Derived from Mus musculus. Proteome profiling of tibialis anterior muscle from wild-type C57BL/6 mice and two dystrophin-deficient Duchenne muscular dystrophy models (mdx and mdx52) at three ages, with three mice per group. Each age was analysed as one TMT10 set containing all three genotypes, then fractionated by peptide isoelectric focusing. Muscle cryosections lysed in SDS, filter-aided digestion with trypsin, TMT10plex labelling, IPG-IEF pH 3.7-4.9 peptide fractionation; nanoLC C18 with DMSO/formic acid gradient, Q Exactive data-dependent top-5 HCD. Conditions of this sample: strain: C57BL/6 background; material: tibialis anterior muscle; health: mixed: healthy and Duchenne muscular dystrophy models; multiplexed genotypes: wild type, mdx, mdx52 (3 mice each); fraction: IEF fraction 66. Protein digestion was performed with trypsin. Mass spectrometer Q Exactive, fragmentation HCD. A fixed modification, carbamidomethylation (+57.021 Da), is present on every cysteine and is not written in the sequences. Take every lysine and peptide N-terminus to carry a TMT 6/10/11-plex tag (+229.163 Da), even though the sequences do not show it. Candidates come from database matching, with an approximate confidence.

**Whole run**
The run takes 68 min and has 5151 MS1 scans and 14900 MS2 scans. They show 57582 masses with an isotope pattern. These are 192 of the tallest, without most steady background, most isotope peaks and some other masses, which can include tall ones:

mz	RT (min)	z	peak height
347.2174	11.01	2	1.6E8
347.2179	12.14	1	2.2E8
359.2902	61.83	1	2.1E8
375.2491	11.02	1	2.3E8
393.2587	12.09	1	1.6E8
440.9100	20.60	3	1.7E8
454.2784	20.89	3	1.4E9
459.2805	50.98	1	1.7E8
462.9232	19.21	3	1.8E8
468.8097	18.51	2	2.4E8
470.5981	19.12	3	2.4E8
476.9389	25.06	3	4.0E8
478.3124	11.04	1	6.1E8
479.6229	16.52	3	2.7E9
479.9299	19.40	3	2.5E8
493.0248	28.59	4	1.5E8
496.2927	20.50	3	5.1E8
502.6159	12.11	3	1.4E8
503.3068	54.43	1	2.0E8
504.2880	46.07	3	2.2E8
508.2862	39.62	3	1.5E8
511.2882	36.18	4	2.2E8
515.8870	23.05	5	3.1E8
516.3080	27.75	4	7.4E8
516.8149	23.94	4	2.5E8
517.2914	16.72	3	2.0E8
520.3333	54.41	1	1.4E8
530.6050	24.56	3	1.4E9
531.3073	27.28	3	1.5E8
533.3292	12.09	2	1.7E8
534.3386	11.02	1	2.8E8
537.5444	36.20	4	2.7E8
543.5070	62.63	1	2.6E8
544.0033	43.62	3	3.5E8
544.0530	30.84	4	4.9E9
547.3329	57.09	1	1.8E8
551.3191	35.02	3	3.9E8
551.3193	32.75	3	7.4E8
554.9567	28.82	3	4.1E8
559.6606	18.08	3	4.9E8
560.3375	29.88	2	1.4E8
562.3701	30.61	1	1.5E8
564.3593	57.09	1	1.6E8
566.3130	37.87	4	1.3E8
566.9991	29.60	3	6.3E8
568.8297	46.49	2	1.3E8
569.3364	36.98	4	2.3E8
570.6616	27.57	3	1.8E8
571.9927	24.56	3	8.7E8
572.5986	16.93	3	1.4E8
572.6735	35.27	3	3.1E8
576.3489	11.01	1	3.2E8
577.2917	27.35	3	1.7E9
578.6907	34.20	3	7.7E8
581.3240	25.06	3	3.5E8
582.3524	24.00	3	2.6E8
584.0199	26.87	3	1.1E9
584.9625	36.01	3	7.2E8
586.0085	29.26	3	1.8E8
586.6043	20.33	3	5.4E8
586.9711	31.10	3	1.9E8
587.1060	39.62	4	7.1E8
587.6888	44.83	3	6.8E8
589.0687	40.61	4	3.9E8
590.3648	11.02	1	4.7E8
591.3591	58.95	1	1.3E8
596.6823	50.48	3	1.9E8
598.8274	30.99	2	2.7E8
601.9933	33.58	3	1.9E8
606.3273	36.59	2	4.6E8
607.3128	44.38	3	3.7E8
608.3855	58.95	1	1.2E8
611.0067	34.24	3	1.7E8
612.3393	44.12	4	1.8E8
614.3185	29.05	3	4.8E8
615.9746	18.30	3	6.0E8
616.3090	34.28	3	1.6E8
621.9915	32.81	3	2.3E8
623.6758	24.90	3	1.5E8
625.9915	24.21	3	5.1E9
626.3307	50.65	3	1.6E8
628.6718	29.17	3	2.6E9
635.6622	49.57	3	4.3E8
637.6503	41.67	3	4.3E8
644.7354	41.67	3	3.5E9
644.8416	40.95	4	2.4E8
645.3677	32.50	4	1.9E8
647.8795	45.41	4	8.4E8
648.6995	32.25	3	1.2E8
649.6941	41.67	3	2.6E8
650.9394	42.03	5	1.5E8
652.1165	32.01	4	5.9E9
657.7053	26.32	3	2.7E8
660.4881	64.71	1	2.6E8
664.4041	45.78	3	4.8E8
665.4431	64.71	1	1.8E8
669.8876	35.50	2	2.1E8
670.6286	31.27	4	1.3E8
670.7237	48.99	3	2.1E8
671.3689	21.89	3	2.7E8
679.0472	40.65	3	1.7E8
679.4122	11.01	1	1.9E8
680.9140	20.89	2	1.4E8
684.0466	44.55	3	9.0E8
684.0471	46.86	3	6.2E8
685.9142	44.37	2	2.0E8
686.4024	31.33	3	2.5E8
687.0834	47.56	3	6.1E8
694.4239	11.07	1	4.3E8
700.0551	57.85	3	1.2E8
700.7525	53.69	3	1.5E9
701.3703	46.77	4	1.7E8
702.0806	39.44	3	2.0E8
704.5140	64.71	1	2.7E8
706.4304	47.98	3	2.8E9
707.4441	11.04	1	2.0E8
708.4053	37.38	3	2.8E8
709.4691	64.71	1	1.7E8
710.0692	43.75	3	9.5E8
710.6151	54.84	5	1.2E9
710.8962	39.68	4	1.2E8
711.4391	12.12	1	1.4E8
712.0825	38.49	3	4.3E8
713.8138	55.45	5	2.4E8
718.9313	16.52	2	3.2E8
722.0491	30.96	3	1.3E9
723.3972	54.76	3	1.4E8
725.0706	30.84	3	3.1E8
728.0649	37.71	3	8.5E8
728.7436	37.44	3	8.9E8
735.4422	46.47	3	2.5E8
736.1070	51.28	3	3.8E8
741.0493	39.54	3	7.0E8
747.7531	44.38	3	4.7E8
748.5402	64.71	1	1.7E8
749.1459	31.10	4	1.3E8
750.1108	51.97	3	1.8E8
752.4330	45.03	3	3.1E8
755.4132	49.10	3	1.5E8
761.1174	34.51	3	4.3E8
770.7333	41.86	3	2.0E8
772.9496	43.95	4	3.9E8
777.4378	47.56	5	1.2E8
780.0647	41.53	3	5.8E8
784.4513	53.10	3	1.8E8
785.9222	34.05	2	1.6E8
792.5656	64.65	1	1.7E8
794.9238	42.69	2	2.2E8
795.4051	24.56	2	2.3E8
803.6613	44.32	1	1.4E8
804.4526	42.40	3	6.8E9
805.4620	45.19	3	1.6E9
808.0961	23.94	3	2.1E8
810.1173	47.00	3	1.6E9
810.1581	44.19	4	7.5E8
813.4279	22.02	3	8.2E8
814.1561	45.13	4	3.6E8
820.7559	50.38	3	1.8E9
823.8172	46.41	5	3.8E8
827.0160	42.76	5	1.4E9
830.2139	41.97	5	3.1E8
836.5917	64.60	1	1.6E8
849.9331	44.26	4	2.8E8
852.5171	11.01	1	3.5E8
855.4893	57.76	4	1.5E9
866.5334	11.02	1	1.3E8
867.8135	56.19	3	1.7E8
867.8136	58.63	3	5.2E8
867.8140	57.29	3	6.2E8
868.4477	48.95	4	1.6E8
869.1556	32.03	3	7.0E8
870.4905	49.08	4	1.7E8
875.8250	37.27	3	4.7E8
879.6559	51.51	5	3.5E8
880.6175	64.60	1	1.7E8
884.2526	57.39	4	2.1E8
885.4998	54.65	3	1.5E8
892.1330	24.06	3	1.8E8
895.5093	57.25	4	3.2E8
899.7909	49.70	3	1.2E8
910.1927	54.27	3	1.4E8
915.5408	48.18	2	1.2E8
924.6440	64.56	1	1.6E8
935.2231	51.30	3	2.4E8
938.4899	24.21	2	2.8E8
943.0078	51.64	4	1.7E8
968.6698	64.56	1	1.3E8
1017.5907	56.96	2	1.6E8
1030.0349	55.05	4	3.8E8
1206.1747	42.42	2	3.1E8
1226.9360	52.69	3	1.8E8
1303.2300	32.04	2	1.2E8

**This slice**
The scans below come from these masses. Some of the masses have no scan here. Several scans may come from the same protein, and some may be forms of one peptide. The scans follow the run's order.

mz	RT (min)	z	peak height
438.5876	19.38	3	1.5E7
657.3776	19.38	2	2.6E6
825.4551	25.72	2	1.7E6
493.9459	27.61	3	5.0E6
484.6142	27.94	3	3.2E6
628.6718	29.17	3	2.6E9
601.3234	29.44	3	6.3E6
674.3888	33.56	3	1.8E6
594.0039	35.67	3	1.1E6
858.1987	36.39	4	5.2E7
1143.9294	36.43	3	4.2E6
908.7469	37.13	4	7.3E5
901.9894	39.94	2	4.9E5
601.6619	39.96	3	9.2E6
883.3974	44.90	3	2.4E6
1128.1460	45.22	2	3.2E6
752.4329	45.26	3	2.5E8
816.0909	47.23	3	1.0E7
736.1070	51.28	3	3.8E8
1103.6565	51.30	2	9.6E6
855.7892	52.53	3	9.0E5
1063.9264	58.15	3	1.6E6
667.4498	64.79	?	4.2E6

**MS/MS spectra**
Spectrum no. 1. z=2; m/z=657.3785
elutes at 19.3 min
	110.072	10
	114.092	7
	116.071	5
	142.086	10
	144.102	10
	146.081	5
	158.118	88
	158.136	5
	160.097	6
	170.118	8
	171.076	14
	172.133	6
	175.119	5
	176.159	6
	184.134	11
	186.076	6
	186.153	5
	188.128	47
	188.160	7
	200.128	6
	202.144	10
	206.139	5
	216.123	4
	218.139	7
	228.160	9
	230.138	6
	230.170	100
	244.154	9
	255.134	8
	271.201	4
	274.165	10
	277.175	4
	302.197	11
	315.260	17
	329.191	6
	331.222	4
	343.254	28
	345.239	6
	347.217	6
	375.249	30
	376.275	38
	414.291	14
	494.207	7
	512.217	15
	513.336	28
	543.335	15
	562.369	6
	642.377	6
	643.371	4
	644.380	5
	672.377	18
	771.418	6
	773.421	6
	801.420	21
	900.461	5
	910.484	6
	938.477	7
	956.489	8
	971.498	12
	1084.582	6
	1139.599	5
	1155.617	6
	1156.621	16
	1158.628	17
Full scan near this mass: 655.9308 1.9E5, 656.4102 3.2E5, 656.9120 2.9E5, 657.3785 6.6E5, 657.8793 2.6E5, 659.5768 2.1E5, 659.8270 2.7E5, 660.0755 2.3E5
Proposed sequence: LAEEEHK
Assignment confidence: 99%
Protein: Peptidyl-prolyl cis-trans isomerase FKBP4 (Fkbp4, P30416)
Peaks accounted for: immonium H at 110.07, cleaved tag at 230.17, a1 at 315.26, b1 at 343.25, y1 at 376.28, b2 at 414.29, y2 at 513.34, b3 at 543.34, y3 at 642.38, a4 at 644.38, b4 at 672.38, y4 at 771.42, a5 at 773.42, b5 at 801.42, y5 at 900.46, a6 at 910.48, b6 at 938.48, y6 at 971.50

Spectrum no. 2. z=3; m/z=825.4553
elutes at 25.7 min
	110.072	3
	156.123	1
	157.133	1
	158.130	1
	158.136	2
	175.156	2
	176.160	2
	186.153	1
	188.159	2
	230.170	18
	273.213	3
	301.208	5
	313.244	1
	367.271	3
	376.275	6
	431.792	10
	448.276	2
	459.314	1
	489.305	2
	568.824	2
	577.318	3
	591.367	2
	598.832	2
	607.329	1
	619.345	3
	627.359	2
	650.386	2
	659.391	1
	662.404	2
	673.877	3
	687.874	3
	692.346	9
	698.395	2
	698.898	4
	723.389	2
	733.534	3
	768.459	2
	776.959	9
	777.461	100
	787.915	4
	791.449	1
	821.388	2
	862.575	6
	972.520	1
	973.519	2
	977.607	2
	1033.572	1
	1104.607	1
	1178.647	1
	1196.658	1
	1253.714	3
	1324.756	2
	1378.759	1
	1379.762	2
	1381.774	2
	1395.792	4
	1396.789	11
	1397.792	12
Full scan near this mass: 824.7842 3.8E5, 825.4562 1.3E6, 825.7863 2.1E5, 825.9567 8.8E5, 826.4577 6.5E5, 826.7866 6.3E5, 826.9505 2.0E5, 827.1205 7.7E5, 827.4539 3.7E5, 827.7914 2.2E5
Proposed sequence: VKAEVAAGDHPTDAEM[Oxidation]K at M+2
Assignment confidence: 50%
Other contenders: another sequence or form - 50%
Protein: Peptidyl-prolyl cis-trans isomerase FKBP4 (Fkbp4, P30416), if the peptide is right
Peaks accounted for: immonium H at 110.07, cleaved tag at 230.17, y1 at 376.28, y2-CH4SO at 459.31, b9++ at 650.39, y4-CH4SO at 659.39, y4 at 723.39, y5-NH3 at 821.39, y7-CH4SO at 972.52, y7-CH4SO isotope at 973.52

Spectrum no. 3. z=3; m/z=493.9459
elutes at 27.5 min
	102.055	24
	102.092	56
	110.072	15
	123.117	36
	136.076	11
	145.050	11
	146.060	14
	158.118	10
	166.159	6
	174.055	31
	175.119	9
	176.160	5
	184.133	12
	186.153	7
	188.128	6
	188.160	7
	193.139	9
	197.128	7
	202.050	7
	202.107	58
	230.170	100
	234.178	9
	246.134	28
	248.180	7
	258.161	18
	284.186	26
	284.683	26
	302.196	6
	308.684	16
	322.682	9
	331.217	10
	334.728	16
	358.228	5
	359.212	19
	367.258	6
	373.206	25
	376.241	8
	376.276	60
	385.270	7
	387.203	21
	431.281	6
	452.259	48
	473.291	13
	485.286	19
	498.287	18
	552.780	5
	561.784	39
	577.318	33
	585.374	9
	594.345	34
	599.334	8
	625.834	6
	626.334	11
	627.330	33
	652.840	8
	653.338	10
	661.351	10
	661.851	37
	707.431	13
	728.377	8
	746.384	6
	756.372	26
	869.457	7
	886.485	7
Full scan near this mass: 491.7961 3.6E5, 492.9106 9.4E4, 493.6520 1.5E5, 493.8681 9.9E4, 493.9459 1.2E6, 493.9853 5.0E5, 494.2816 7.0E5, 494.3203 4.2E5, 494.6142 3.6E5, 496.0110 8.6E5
Proposed sequence: EREELW[Dioxidation]K
Assignment confidence: 90%
Protein: Serine/threonine-protein phosphatase 2A 56 kDa regulatory subunit alpha isoform (Ppp2r5a, Q6PD03) (or a close relative)
Peaks accounted for: immonium E at 102.06, cleaved tag at 230.17, b2++ at 258.16, b3++ at 322.68, a1 at 331.22, b1 at 359.21, y1 at 376.28, b4++ at 387.20, b2-NH3 at 498.29, b6++ at 552.78, y2-NH3 at 577.32, y2 at 594.35, b3-NH3 at 627.33, y3 at 707.43, b4-NH3 at 756.37, b5-NH3 at 869.46, b5 at 886.49

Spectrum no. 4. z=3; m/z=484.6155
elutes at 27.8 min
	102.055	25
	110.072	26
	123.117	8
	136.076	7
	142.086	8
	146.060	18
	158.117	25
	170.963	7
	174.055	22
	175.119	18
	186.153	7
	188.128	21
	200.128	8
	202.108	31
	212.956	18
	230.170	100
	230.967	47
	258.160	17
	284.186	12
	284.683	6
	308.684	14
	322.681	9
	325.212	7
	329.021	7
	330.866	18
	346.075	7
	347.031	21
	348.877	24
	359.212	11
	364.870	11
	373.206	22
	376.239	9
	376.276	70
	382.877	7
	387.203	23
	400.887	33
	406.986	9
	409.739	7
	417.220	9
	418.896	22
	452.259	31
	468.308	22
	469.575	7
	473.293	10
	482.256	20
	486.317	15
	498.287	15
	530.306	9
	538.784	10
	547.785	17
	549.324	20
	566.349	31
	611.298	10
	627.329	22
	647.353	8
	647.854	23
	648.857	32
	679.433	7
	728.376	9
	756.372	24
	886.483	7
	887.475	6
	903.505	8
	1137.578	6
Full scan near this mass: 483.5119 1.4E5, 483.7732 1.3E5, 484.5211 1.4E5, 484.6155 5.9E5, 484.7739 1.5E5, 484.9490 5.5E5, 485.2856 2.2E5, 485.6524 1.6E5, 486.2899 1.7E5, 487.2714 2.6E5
Relative to scan 3, this peptide measures about 27.99 Da lighter. The peaks in common include scan 3's b1, b2++, b3++, b4++, b5 and y1. Moved by the same mass, divided by the ion's charge: that scan's b6++ to 538.78, y2 to 566.35, y3 to 679.43.
Proposed sequence: EREELW[Trp->Kynurenin]K
Assignment confidence: 90%
Protein: Serine/threonine-protein phosphatase 2A 56 kDa regulatory subunit alpha isoform (Ppp2r5a, Q6PD03) (or a close relative)
Peaks accounted for: immonium E at 102.06, cleaved tag at 230.17, b2++ at 258.16, b3++ at 322.68, b1 at 359.21, y1 at 376.28, b4++ at 387.20, b2-NH3 at 498.29, b6++ at 538.78, y2-NH3 at 549.32, y2 at 566.35, b3-NH3 at 627.33, y3 at 679.43, b4-NH3 at 756.37, b5 at 886.48

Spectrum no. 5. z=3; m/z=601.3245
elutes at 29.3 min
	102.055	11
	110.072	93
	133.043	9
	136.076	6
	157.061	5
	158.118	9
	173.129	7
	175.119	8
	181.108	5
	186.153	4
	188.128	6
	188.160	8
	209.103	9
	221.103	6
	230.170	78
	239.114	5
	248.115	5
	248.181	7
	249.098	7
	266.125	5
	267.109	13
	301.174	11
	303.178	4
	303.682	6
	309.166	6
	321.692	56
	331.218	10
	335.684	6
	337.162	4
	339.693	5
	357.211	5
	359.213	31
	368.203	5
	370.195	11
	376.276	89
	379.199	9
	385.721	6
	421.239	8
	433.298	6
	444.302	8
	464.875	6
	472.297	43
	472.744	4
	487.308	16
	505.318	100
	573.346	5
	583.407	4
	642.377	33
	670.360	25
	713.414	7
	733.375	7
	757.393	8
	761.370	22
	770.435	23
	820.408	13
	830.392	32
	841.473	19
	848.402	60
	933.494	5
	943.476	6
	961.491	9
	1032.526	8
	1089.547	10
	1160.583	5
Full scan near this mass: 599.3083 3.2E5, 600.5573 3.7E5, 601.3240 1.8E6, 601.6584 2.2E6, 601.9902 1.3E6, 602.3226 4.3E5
Proposed sequence: EIECSIAGAHEK
Assignment confidence: 99%
Protein: THO complex subunit 7 homolog (Thoc7, Q7TMY4)
Peaks accounted for: immonium E at 102.06, immonium H at 110.07, immonium C(cam) at 133.04, internal AH-CO at 181.11, internal AH at 209.10, cleaved tag at 230.17, internal HE-CO at 239.11, internal HE-H2O at 249.10, internal GAH at 266.13, internal HE at 267.11, y3++ at 321.69, a1 at 331.22, internal AGAH at 337.16, y4++ at 357.21, b1 at 359.21, y1 at 376.28, y5++ at 385.72, y6++ at 421.24, a2 at 444.30, b2 at 472.30, y2-H2O at 487.31, y2 at 505.32, a3 at 573.35, y3 at 642.38, y4 at 713.41, a4 at 733.38, b4 at 761.37, y5 at 770.44, a5 at 820.41, b5-H2O at 830.39, y6 at 841.47, b5 at 848.40, a6 at 933.49, b6-H2O at 943.48, b6 at 961.49, b7 at 1032.53, b8 at 1089.55, b9 at 1160.58

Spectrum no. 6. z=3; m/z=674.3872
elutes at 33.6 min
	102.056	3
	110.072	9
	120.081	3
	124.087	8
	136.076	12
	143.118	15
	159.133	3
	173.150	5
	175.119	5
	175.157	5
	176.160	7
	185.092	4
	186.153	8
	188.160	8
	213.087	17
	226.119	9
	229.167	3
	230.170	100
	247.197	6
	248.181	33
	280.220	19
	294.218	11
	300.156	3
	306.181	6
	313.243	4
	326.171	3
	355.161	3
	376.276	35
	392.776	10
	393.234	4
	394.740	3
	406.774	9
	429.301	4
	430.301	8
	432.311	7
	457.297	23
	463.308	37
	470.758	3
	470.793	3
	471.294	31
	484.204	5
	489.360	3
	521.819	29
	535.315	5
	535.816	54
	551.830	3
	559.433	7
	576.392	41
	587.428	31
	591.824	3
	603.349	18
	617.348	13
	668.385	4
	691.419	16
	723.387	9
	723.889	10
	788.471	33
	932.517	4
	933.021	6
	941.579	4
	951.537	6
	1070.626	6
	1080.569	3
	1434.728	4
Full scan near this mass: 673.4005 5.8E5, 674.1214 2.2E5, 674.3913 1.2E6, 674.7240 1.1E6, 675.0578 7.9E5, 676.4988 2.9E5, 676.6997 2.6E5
Proposed sequence: KPQEEYPDLSK
Assignment confidence: 99%
Protein: Creatine kinase M-type (Ckm, P07310)
Peaks accounted for: immonium E at 102.06, immonium Y at 136.08, internal PD-CO at 185.09, internal PD at 213.09, internal PQ at 226.12, cleaved tag at 230.17, b1++ at 294.22, internal PDL at 326.17, internal PQE at 355.16, y1 at 376.28, y5++ at 394.74, b3++ at 406.77, y2 at 463.31, b4++ at 471.29, internal PQEE at 484.20, b5++ at 535.82, a1 at 559.43, y3 at 576.39, b1 at 587.43, b6++ at 617.35, parent-H2O+++ at 668.39, y4 at 691.42, b8++ at 723.39, b8++ isotope at 723.89, y5 at 788.47, b4 at 941.58, y6 at 951.54, b5 at 1070.63, y7 at 1080.57, y10 at 1434.73

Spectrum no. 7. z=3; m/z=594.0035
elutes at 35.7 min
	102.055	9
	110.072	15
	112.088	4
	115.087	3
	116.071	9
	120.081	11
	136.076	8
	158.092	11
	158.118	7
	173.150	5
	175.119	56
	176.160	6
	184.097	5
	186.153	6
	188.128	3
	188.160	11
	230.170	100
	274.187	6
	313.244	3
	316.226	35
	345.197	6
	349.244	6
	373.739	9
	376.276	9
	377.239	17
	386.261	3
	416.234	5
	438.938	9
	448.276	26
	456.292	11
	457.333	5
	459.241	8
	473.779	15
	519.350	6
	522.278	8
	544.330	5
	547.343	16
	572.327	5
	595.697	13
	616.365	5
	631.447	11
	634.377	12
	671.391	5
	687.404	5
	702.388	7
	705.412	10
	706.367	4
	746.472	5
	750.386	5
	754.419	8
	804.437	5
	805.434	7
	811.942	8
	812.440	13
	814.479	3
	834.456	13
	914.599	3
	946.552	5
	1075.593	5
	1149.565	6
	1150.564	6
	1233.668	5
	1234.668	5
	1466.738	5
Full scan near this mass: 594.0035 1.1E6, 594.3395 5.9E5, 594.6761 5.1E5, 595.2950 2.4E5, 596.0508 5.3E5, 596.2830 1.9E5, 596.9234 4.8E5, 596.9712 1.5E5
Proposed sequence: FAVSAEAEDKVR
Assignment confidence: 99%
Protein: Protein KHNYN (Khnyn, Q80U38)
Peaks accounted for: immonium E at 102.06, immonium R-NH3 at 112.09, immonium F at 120.08, y1-NH3 at 158.09, y1 at 175.12, cleaved tag at 230.17, y2 at 274.19, y3++ at 316.23, a1 at 349.24, y4++ at 373.74, b1 at 377.24, b2 at 448.28, internal KV at 457.33, y6++ at 473.78, a3 at 519.35, b3 at 547.34, b4-H2O at 616.37, y3 at 631.45, b4 at 634.38, b5-H2O at 687.40, y11++ at 702.39, b5 at 705.41, y4 at 746.47, b6 at 834.46, y6 at 946.55, y7 at 1075.59, b9 at 1149.57, b9 isotope at 1150.56, y9 at 1233.67, y9 isotope at 1234.67

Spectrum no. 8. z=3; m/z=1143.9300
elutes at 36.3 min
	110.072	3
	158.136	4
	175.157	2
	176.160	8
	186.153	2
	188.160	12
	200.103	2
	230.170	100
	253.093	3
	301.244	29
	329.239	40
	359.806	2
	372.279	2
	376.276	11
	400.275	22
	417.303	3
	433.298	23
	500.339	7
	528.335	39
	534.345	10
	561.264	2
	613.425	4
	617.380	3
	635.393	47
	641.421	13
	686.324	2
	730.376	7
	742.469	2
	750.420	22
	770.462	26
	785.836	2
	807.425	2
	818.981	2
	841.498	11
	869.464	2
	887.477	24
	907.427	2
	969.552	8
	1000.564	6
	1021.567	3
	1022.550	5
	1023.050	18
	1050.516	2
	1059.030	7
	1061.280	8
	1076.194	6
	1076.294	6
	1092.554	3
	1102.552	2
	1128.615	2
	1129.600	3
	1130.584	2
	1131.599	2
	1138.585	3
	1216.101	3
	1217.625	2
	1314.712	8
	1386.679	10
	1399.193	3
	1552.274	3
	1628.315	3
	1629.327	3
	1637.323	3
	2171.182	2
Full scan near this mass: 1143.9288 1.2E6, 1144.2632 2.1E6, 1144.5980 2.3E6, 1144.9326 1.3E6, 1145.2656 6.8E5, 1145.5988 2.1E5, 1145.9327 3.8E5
Proposed sequence: VAQLEAQCQEPCKDSVQIHDTTGK
Assignment confidence: 99%
Protein: Fibrinogen gamma chain (Fgg, Q8VCM7)
Peaks accounted for: immonium H at 110.07, internal AQ at 200.10, cleaved tag at 230.17, internal HD at 253.09, a1 at 301.24, b1 at 329.24, a2 at 372.28, y1 at 376.28, b2 at 400.28, y2 at 433.30, a3 at 500.34, b3 at 528.34, y3 at 534.35, a4 at 613.43, y4-H2O at 617.38, y4 at 635.39, b4 at 641.42, internal PCKD at 730.38, a5 at 742.47, y5 at 750.42, b5 at 770.46, b6 at 841.50, y6-H2O at 869.46, y6 at 887.48, b7 at 969.55, y7 at 1000.56, y14++ at 1022.55, y8 at 1128.62, y10 at 1314.71, b10 at 1386.68

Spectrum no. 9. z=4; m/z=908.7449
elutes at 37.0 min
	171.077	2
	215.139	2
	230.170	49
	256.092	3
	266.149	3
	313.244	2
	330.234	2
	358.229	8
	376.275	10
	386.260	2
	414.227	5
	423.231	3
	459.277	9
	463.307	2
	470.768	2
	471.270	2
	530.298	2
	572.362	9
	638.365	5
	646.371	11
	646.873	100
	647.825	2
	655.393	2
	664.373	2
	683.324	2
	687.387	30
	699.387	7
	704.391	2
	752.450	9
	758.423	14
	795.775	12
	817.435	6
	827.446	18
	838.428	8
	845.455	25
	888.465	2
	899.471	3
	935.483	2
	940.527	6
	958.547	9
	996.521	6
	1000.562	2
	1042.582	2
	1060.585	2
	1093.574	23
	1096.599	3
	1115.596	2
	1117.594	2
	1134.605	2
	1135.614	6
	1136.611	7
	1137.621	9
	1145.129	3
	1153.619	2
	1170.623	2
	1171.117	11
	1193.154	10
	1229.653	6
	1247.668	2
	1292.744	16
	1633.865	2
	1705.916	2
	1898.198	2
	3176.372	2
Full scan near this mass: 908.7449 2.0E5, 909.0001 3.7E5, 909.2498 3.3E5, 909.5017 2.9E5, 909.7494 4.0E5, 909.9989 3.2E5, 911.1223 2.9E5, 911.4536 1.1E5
Proposed sequence: QTLDASLTSTPPAEKPEDPKSCQSK
Assignment confidence: 99%
Protein: Mitochondrial potassium channel ATP-binding subunit (Abcb8, Q9CXJ4)
Peaks accounted for: internal TL at 215.14, cleaved tag at 230.17, internal PPA at 266.15, a1 at 330.23, b1 at 358.23, y1 at 376.28, b2 at 459.28, y2 at 463.31, b3 at 572.36, y7-NH3++ at 638.37, y7++ at 646.87, internal PAEK at 655.39, y11+++ at 664.37, b4 at 687.39, internal KPED at 699.39, y8++ at 704.39, internal PPAEK at 752.45, b5 at 758.42, y15+++ at 795.78, y10++ at 817.44, b6-H2O at 827.45, y5 at 838.43, b6 at 845.46, b7-H2O at 940.53, b7 at 958.55, y12++ at 1060.59, y14-H2O++ at 1135.61, b18++ at 1170.62, y15++ at 1193.15, b10-H2O at 1229.65, b10 at 1247.67, y7 at 1292.74, y10 at 1633.87

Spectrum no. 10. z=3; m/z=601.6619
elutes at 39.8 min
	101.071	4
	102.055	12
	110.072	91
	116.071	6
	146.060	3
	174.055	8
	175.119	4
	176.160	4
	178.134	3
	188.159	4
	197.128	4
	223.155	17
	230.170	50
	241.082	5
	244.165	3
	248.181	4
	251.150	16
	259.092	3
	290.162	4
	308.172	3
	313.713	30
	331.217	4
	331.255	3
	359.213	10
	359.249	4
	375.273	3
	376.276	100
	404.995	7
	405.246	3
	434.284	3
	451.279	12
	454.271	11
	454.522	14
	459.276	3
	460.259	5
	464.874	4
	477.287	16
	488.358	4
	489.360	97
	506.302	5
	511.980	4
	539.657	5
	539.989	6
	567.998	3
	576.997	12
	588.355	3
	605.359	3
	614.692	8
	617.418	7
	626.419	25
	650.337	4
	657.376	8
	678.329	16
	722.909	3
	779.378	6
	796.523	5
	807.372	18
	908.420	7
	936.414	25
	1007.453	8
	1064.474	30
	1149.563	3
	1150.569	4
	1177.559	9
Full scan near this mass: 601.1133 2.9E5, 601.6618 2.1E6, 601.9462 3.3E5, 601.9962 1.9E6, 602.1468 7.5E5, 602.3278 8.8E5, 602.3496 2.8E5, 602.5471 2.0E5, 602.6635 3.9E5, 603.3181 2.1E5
Proposed sequence: ETW[Dioxidation]EEAGLHLK
Assignment confidence: 90%
Protein: Nucleotide triphosphate diphosphatase NUDT15 (Nudt15, Q8BG93)
Peaks accounted for: immonium E at 102.06, immonium H at 110.07, internal LH-CO at 223.16, cleaved tag at 230.17, internal EE-H2O at 241.08, internal LH at 251.15, internal EE at 259.09, internal GLH at 308.17, y3++ at 313.71, a1 at 331.22, b1 at 359.21, y1-NH3 at 359.25, y1 at 376.28, y6++ at 434.28, b2 at 460.26, y2 at 489.36, y3 at 626.42, a3 at 650.34, b3 at 678.33, a4 at 779.38, y5 at 796.52, b4 at 807.37, a5 at 908.42, b5 at 936.41, b6 at 1007.45, b7 at 1064.47, a8 at 1149.56, a8 isotope at 1150.57, b8 at 1177.56

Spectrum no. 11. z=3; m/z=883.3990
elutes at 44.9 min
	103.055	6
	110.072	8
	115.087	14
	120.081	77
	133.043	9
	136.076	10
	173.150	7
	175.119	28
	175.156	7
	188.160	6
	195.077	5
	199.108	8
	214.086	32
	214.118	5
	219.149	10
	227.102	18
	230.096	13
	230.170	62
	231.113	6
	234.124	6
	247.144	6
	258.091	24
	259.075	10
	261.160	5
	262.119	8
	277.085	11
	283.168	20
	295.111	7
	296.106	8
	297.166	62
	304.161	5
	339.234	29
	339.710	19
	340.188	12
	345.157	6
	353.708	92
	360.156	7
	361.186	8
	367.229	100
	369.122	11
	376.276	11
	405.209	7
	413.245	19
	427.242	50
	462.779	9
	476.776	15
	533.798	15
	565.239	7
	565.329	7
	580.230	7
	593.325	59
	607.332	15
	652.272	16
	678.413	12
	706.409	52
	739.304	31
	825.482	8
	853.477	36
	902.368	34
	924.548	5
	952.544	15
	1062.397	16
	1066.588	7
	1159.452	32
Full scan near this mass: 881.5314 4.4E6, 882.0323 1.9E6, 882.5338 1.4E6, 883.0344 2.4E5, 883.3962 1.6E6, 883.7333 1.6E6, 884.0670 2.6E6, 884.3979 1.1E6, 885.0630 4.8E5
Proposed sequence: HPEIFVNFM[Oxidation]EPCYSSCTER
Assignment confidence: 99%
Protein: Nuclear pore complex protein Nup214 (Nup214, Q80U93)
Peaks accounted for: immonium H at 110.07, immonium F at 120.08, immonium C(cam) at 133.04, immonium Y at 136.08, y1 at 175.12, internal PE-CO at 199.11, internal VN at 214.12, internal FV-CO at 219.15, internal PE at 227.10, internal PC-CO at 230.10, cleaved tag at 230.17, internal NF-CO at 234.12, internal FV at 247.14, internal PC at 258.09, internal M[Oxidation]E-H2O at 259.08, internal IF at 261.16, internal NF at 262.12, internal M[Oxidation]E at 277.09, internal FM[Oxidation] at 295.11, b3++ at 297.17, y2 at 304.16, a1 at 339.23, internal PEI at 340.19, b4++ at 353.71, internal FVN at 361.19, b1 at 367.23, y3 at 405.21, b5++ at 427.24, b6++ at 476.78, b7++ at 533.80, y4 at 565.24, a3 at 565.33, y9++ at 580.23, b3 at 593.33, b8++ at 607.33, y5 at 652.27, a4 at 678.41, b4 at 706.41, y6 at 739.30, a5 at 825.48, b5 at 853.48, y7 at 902.37, a6 at 924.55, b6 at 952.54, y8 at 1062.40, b7 at 1066.59, y9 at 1159.45

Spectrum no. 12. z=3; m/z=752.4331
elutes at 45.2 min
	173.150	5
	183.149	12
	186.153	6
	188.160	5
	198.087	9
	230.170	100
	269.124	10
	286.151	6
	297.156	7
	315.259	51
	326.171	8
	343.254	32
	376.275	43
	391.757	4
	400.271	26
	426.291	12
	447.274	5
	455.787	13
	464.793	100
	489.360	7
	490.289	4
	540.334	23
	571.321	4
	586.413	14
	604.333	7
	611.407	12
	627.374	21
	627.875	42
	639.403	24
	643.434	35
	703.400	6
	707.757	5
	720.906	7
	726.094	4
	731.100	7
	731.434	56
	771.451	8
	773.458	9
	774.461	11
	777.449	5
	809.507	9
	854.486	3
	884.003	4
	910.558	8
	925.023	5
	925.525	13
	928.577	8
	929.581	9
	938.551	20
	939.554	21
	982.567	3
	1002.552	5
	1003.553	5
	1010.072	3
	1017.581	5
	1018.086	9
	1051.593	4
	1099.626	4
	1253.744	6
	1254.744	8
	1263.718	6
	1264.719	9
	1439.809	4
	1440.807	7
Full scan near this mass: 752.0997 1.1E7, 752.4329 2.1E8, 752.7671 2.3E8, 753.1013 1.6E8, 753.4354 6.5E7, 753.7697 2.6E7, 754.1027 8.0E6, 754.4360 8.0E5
Proposed sequence: IM[Oxidation]NVIGEPIDERGPIK
Assignment confidence: 99%
Protein: ATP synthase F(1) complex catalytic subunit beta, mitochondrial (Atp5f1b, P56480)
Peaks accounted for: cleaved tag at 230.17, internal ER at 286.15, a1 at 315.26, internal PID at 326.17, b1 at 343.25, y1 at 376.28, y5-NH3++ at 391.76, y5++ at 400.27, b2-CH4SO at 426.29, y6-H2O++ at 455.79, y6++ at 464.79, y2 at 489.36, b2 at 490.29, b3-CH4SO at 540.33, y3 at 586.41, b3 at 604.33, y9++ at 627.37, b4-CH4SO at 639.40, y4 at 643.43, b4 at 703.40, parent-CH4SO+++ at 731.10, b6-CH4SO at 809.51, y6 at 928.58, y6 isotope at 929.58, b7-CH4SO at 938.55, b7-CH4SO isotope at 939.55, b7 at 1002.55, b7 isotope at 1003.55, y9 at 1253.74, y9 isotope at 1254.74, b10-CH4SO at 1263.72, b10-CH4SO isotope at 1264.72, y11 at 1439.81, y11 isotope at 1440.81

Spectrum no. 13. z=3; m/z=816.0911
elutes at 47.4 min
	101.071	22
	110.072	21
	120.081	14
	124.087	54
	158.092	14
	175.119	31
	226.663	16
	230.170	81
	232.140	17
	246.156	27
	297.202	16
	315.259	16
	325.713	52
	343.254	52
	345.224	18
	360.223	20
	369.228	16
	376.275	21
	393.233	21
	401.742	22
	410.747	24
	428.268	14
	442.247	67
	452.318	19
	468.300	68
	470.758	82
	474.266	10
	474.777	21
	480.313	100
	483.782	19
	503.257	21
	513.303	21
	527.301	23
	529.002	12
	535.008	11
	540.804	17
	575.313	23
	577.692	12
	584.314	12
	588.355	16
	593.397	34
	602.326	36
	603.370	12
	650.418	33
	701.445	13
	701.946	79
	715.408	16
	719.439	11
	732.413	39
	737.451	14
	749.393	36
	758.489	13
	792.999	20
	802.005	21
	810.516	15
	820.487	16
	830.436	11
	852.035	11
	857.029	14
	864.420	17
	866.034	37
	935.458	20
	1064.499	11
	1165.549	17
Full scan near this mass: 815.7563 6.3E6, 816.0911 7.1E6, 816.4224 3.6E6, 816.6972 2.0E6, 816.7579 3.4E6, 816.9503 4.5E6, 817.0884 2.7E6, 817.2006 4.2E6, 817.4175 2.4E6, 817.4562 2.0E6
Proposed sequence: LHLGSTQNSLTEADFQELGR at M+1
Assignment confidence: 85%
Other contenders: another sequence or form - 15%
Peaks accounted for: immonium Q at 101.07, immonium H at 110.07, immonium F at 120.08, y1-NH3 at 158.09, y1 at 175.12, cleaved tag at 230.17, y2 at 232.14, b3++ at 297.20, a1 at 315.26, b4++ at 325.71, b1 at 343.25, y3 at 345.22, b5-H2O++ at 360.22, b5++ at 369.23, b6-H2O++ at 410.75, a2 at 452.32, y4 at 474.27, b7-H2O++ at 474.78, b2 at 480.31, b7++ at 483.78, b8++ at 540.80, b9-H2O++ at 575.31, b9++ at 584.31, b3 at 593.40, y5 at 602.33, b4 at 650.42, b5-H2O at 719.44, b5 at 737.45, y6 at 749.39, b6-H2O at 820.49, y7 at 864.42, y8 at 935.46, y9 at 1064.50, y10 at 1165.55

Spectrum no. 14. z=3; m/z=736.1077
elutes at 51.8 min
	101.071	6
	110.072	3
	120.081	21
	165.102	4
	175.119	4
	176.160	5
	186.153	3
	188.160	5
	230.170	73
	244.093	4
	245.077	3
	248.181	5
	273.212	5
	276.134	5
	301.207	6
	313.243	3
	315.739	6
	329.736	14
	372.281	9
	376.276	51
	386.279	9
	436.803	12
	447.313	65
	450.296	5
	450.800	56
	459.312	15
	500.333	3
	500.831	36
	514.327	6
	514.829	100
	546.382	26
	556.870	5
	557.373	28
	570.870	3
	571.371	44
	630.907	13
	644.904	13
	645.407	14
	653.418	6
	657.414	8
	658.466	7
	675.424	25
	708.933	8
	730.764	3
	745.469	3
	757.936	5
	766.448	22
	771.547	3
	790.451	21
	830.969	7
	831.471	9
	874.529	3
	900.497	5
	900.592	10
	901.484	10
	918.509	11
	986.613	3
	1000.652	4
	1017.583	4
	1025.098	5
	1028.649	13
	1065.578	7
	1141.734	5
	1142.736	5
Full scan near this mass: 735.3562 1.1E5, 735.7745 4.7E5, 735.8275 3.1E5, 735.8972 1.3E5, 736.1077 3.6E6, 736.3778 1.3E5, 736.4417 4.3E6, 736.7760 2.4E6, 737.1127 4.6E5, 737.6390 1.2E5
Proposed sequence: AKLEQLFQDEVAK
Assignment confidence: 99%
Protein: Plectin (Plec, Q9QXS1)
Peaks accounted for: immonium Q at 101.07, immonium F at 120.08, cleaved tag at 230.17, internal QD at 244.09, internal DE at 245.08, a1 at 273.21, internal FQ at 276.13, b1 at 301.21, b2++ at 329.74, y1 at 376.28, b3++ at 386.28, y2 at 447.31, b4++ at 450.80, b5++ at 514.83, y3 at 546.38, b6++ at 571.37, b7++ at 644.90, b7++ isotope at 645.41, y4-H2O at 657.41, b2 at 658.47, y4 at 675.42, b8++ at 708.93, b9-NH3++ at 757.94, b9++ at 766.45, b3 at 771.55, y5 at 790.45, b10++ at 830.97, b10++ isotope at 831.47, y6-H2O at 900.50, b4 at 900.59, y6-NH3 at 901.48, y6 at 918.51, a5 at 1000.65, b5 at 1028.65, y7 at 1065.58, b6 at 1141.73, b6 isotope at 1142.74

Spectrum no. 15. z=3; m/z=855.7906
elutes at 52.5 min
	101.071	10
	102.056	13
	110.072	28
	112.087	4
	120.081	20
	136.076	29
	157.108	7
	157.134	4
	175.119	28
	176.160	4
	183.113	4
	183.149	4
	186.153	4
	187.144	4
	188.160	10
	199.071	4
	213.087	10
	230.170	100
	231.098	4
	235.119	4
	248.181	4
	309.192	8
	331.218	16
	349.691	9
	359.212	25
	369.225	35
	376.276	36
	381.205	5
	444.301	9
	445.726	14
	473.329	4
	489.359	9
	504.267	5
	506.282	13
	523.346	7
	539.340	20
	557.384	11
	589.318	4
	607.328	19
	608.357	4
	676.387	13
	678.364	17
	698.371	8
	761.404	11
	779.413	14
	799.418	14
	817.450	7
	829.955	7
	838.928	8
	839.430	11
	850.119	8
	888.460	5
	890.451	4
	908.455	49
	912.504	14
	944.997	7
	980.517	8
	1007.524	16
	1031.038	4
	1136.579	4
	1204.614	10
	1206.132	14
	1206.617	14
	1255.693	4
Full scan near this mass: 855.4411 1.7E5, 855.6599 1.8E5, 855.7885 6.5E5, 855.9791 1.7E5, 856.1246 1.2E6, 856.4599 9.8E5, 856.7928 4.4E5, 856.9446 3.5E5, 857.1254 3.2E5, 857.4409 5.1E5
Proposed sequence: EFTATEVQSETALLTW[Trp->Kynurenin]RPPR
Assignment confidence: 40%
Other contenders: another sequence or form - 60%
Protein: Tenascin (Tnc, Q80YX1), if the peptide is right
Peaks accounted for: immonium Q at 101.07, immonium E at 102.06, immonium R-NH3 at 112.09, immonium F at 120.08, y1-H2O at 157.11, y1 at 175.12, internal TE-H2O at 213.09, cleaved tag at 230.17, internal TE at 231.10, a1 at 331.22, y5-NH3++ at 349.69, b1 at 359.21, y3 at 369.23, b2 at 506.28, b3-H2O at 589.32, b3 at 607.33, b4 at 678.36, y5-NH3 at 698.37, b5-H2O at 761.40, b5 at 779.41, y6-NH3 at 799.42, parent-NH3+++ at 850.12, b6-H2O at 890.45, b6 at 908.46, y7-NH3 at 912.50, b7 at 1007.52, b9-H2O at 1204.61

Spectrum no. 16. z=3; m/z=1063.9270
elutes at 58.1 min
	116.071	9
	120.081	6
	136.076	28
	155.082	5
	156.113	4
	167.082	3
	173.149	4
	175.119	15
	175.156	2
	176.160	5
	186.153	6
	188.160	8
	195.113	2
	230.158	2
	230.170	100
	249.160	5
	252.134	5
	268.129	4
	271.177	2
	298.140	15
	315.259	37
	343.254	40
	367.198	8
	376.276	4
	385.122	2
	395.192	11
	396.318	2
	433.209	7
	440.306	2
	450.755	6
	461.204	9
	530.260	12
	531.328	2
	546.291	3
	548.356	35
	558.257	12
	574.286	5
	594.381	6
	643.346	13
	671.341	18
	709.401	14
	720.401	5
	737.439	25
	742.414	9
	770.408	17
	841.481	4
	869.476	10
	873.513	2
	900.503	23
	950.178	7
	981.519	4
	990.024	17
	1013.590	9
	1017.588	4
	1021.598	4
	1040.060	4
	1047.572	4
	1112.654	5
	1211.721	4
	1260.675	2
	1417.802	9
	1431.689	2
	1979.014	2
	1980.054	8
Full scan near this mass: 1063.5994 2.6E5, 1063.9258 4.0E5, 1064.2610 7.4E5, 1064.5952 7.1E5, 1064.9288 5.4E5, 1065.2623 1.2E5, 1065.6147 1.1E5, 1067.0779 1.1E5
Proposed sequence: LPPGE[Methyl]YIVVPSTFEPNKEGDFLLR
Assignment confidence: 90%
Protein: Calpain-1 catalytic subunit (Capn1, O35350)
Peaks accounted for: immonium F at 120.08, immonium Y at 136.08, internal PG at 155.08, y1 at 175.12, internal PP at 195.11, cleaved tag at 230.17, internal PPG at 252.13, y2-NH3 at 271.18, internal PGE[Methyl] at 298.14, a1 at 315.26, b1 at 343.25, internal PPGE[Methyl] at 395.19, internal PSTF at 433.21, b2 at 440.31, internal PGE[Methyl]Y at 461.20, y4-NH3 at 531.33, y4 at 548.36, internal PPGE[Methyl]Y at 558.26, internal PGE[Methyl]YI at 574.29, b4 at 594.38, internal PPGE[Methyl]YI at 671.34, y10++ at 709.40, y6 at 720.40, b5 at 737.44, b6 at 900.50, y15-NH3++ at 981.52, y15++ at 990.02, b7 at 1013.59, b8 at 1112.65, b9 at 1211.72, y10 at 1417.80

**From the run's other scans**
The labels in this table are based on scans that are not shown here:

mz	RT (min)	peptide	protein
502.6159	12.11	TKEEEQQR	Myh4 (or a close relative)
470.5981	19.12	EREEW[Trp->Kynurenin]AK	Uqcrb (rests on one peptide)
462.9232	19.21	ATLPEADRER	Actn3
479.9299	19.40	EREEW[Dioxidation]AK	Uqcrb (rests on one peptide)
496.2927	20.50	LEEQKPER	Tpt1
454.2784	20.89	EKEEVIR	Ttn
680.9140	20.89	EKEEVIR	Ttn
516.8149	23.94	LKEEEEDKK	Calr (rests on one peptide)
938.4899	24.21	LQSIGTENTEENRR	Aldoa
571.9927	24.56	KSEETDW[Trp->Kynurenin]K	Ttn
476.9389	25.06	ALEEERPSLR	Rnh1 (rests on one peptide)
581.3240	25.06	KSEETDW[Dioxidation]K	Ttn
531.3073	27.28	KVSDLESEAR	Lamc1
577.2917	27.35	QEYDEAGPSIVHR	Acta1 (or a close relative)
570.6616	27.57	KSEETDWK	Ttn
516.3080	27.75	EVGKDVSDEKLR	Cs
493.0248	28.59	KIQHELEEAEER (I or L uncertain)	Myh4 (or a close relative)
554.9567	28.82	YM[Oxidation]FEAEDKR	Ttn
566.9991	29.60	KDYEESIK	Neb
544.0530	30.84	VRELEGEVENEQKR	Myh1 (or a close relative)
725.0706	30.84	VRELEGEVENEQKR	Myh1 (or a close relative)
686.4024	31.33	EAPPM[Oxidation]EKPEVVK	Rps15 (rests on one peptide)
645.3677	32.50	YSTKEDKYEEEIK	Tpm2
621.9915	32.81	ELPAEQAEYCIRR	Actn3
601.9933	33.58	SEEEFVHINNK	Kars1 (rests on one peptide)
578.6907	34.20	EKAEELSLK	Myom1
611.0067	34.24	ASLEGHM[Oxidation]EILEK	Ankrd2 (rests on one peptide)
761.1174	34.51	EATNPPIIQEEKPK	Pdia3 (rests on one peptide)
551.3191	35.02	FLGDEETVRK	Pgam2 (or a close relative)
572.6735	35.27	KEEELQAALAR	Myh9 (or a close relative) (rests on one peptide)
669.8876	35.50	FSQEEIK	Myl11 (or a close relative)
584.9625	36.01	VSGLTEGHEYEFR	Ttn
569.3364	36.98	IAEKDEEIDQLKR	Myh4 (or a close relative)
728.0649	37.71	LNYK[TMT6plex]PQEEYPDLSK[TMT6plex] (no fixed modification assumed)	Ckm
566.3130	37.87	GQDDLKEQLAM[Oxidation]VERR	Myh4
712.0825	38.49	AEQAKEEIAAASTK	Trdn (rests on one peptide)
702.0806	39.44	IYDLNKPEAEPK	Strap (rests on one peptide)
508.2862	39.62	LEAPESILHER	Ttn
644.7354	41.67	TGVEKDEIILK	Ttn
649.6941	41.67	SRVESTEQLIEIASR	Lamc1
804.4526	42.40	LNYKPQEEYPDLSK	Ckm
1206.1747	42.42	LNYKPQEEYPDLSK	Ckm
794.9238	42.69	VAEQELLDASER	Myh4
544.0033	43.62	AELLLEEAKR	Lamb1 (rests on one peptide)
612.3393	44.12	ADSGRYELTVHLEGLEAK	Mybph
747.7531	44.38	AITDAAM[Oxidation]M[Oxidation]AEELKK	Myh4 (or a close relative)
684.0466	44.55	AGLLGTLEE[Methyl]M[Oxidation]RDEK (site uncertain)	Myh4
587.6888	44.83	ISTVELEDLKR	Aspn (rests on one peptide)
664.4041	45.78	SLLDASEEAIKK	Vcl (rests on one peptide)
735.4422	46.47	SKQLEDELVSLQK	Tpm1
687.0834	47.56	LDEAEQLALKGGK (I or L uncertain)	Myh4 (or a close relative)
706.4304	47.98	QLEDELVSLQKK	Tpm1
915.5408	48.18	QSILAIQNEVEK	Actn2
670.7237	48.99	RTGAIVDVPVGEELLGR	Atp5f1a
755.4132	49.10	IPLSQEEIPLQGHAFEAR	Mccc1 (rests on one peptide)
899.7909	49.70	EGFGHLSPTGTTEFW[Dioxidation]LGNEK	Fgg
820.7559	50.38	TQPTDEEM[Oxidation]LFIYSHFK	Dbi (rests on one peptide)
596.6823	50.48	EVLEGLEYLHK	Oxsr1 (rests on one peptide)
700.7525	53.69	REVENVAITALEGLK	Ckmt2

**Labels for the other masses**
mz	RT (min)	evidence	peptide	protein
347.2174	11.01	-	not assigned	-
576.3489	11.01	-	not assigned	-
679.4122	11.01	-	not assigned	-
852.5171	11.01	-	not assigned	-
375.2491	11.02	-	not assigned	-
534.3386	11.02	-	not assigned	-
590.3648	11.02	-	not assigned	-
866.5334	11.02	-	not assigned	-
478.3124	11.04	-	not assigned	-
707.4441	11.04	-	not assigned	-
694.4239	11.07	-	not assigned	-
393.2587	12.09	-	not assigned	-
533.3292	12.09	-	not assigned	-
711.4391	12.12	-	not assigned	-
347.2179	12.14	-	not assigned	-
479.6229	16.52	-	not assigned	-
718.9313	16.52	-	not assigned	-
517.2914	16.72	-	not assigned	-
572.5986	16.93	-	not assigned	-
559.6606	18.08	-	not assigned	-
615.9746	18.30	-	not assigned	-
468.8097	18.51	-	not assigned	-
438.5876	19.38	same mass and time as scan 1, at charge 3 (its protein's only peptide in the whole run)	LAEEEHK	Fkbp4 (rests on one peptide)
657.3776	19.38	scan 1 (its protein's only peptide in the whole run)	LAEEEHK	Fkbp4 (rests on one peptide)
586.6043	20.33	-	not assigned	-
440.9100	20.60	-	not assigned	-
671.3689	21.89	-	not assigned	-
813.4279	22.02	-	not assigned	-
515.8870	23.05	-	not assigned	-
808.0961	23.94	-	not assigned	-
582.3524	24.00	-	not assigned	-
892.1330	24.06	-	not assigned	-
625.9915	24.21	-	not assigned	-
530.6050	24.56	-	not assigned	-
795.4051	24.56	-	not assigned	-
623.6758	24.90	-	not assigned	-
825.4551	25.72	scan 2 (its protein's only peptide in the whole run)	VKAEVAAGDHPTDAEM[Oxidation]K at M+2 (uncertain)	Fkbp4, if the peptide is right (rests on one peptide)
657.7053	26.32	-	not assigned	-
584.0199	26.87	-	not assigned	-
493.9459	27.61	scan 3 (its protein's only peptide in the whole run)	EREELW[Dioxidation]K	Ppp2r5a (or a close relative) (rests on one peptide)
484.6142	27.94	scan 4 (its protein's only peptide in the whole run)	EREELW[Trp->Kynurenin]K	Ppp2r5a (or a close relative) (rests on one peptide)
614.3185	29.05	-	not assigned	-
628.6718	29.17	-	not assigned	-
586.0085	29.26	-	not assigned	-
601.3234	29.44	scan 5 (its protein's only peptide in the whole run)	EIECSIAGAHEK	Thoc7 (rests on one peptide)
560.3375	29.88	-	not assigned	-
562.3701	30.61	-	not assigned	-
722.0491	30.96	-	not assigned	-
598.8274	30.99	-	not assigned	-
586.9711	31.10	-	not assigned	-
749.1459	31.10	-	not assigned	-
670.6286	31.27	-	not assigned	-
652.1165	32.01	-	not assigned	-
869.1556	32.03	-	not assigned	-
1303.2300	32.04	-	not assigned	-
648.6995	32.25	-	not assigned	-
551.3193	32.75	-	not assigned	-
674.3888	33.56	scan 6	KPQEEYPDLSK	Ckm
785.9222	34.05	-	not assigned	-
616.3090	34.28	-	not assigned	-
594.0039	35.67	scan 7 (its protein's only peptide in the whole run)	FAVSAEAEDKVR	Khnyn (rests on one peptide)
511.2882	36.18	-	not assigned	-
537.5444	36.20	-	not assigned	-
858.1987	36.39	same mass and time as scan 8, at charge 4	VAQLEAQCQEPCKDSVQIHDTTGK	Fgg
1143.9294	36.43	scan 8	VAQLEAQCQEPCKDSVQIHDTTGK	Fgg
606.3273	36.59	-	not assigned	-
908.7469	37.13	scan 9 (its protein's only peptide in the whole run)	QTLDASLTSTPPAEKPEDPKSCQSK	Abcb8 (rests on one peptide)
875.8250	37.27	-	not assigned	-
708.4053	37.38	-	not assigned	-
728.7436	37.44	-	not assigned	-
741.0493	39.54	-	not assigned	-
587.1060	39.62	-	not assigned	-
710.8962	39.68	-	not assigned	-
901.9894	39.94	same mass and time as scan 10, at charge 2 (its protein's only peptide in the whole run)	ETW[Dioxidation]EEAGLHLK	Nudt15 (rests on one peptide)
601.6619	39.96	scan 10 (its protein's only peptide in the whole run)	ETW[Dioxidation]EEAGLHLK	Nudt15 (rests on one peptide)
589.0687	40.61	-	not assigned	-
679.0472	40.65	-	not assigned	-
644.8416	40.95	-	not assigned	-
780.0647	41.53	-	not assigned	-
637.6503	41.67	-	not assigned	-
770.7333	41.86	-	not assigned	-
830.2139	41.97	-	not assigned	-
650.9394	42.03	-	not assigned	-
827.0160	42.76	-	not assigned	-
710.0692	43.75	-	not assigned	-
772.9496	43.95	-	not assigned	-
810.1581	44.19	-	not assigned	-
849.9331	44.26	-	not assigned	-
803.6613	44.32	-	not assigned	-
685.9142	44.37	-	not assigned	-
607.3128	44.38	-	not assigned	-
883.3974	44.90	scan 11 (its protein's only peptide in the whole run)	HPEIFVNFM[Oxidation]EPCYSSCTER	Nup214 (rests on one peptide)
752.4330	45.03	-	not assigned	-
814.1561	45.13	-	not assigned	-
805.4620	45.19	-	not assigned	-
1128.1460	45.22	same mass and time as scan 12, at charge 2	IM[Oxidation]NVIGEPIDERGPIK	Atp5f1b
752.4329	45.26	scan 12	IM[Oxidation]NVIGEPIDERGPIK	Atp5f1b
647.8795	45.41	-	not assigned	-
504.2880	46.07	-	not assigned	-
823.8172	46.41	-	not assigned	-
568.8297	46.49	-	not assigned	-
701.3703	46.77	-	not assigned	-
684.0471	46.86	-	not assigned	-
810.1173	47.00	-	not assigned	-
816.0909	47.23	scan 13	LHLGSTQNSLTEADFQELGR at M+1	-
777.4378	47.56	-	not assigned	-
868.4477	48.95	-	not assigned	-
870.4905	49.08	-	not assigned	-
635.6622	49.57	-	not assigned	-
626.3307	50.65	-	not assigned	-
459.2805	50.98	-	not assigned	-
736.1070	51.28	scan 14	AKLEQLFQDEVAK	Plec
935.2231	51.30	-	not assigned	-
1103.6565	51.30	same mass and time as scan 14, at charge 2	AKLEQLFQDEVAK	Plec
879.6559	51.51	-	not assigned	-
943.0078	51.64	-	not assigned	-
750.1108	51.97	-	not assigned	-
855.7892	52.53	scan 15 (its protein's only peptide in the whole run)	EFTATEVQSETALLTW[Trp->Kynurenin]RPPR (only a guess)	Tnc, if the peptide is right (rests on one peptide)
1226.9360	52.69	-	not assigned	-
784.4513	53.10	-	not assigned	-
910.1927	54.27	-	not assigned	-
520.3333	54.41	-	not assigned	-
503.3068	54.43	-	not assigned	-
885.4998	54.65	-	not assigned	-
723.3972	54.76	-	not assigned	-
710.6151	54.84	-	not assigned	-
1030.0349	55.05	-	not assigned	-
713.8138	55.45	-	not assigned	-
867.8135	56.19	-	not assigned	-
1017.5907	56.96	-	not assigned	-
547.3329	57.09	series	probably a PEG-type polymer or detergent, in a series with steps of C2H4O	-
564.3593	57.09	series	probably a PEG-type polymer or detergent, in a series with steps of C2H4O	-
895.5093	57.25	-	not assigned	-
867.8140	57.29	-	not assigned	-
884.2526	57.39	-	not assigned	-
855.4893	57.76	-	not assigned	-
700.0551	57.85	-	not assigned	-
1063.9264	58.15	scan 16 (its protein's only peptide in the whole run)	LPPGE[Methyl]YIVVPSTFEPNKEGDFLLR	Capn1 (rests on one peptide)
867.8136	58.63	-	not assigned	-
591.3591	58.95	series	probably a PEG-type polymer or detergent, in a series with steps of C2H4O	-
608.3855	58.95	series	probably a PEG-type polymer or detergent, in a series with steps of C2H4O	-
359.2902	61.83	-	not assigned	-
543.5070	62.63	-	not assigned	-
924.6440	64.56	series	probably a PEG-type polymer or detergent, in a series with steps of C2H4O	-
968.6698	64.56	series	probably a PEG-type polymer or detergent, in a series with steps of C2H4O	-
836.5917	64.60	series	probably a PEG-type polymer or detergent, in a series with steps of C2H4O	-
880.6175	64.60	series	probably a PEG-type polymer or detergent, in a series with steps of C2H4O	-
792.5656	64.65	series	probably a PEG-type polymer or detergent, in a series with steps of C2H4O	-
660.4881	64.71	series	probably a PEG-type polymer or detergent, in a series with steps of C2H4O	-
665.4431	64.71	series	probably a PEG-type polymer or detergent, in a series with steps of C2H4O	-
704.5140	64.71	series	probably a PEG-type polymer or detergent, in a series with steps of C2H4O	-
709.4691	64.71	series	probably a PEG-type polymer or detergent, in a series with steps of C2H4O	-
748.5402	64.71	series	probably a PEG-type polymer or detergent, in a series with steps of C2H4O	-
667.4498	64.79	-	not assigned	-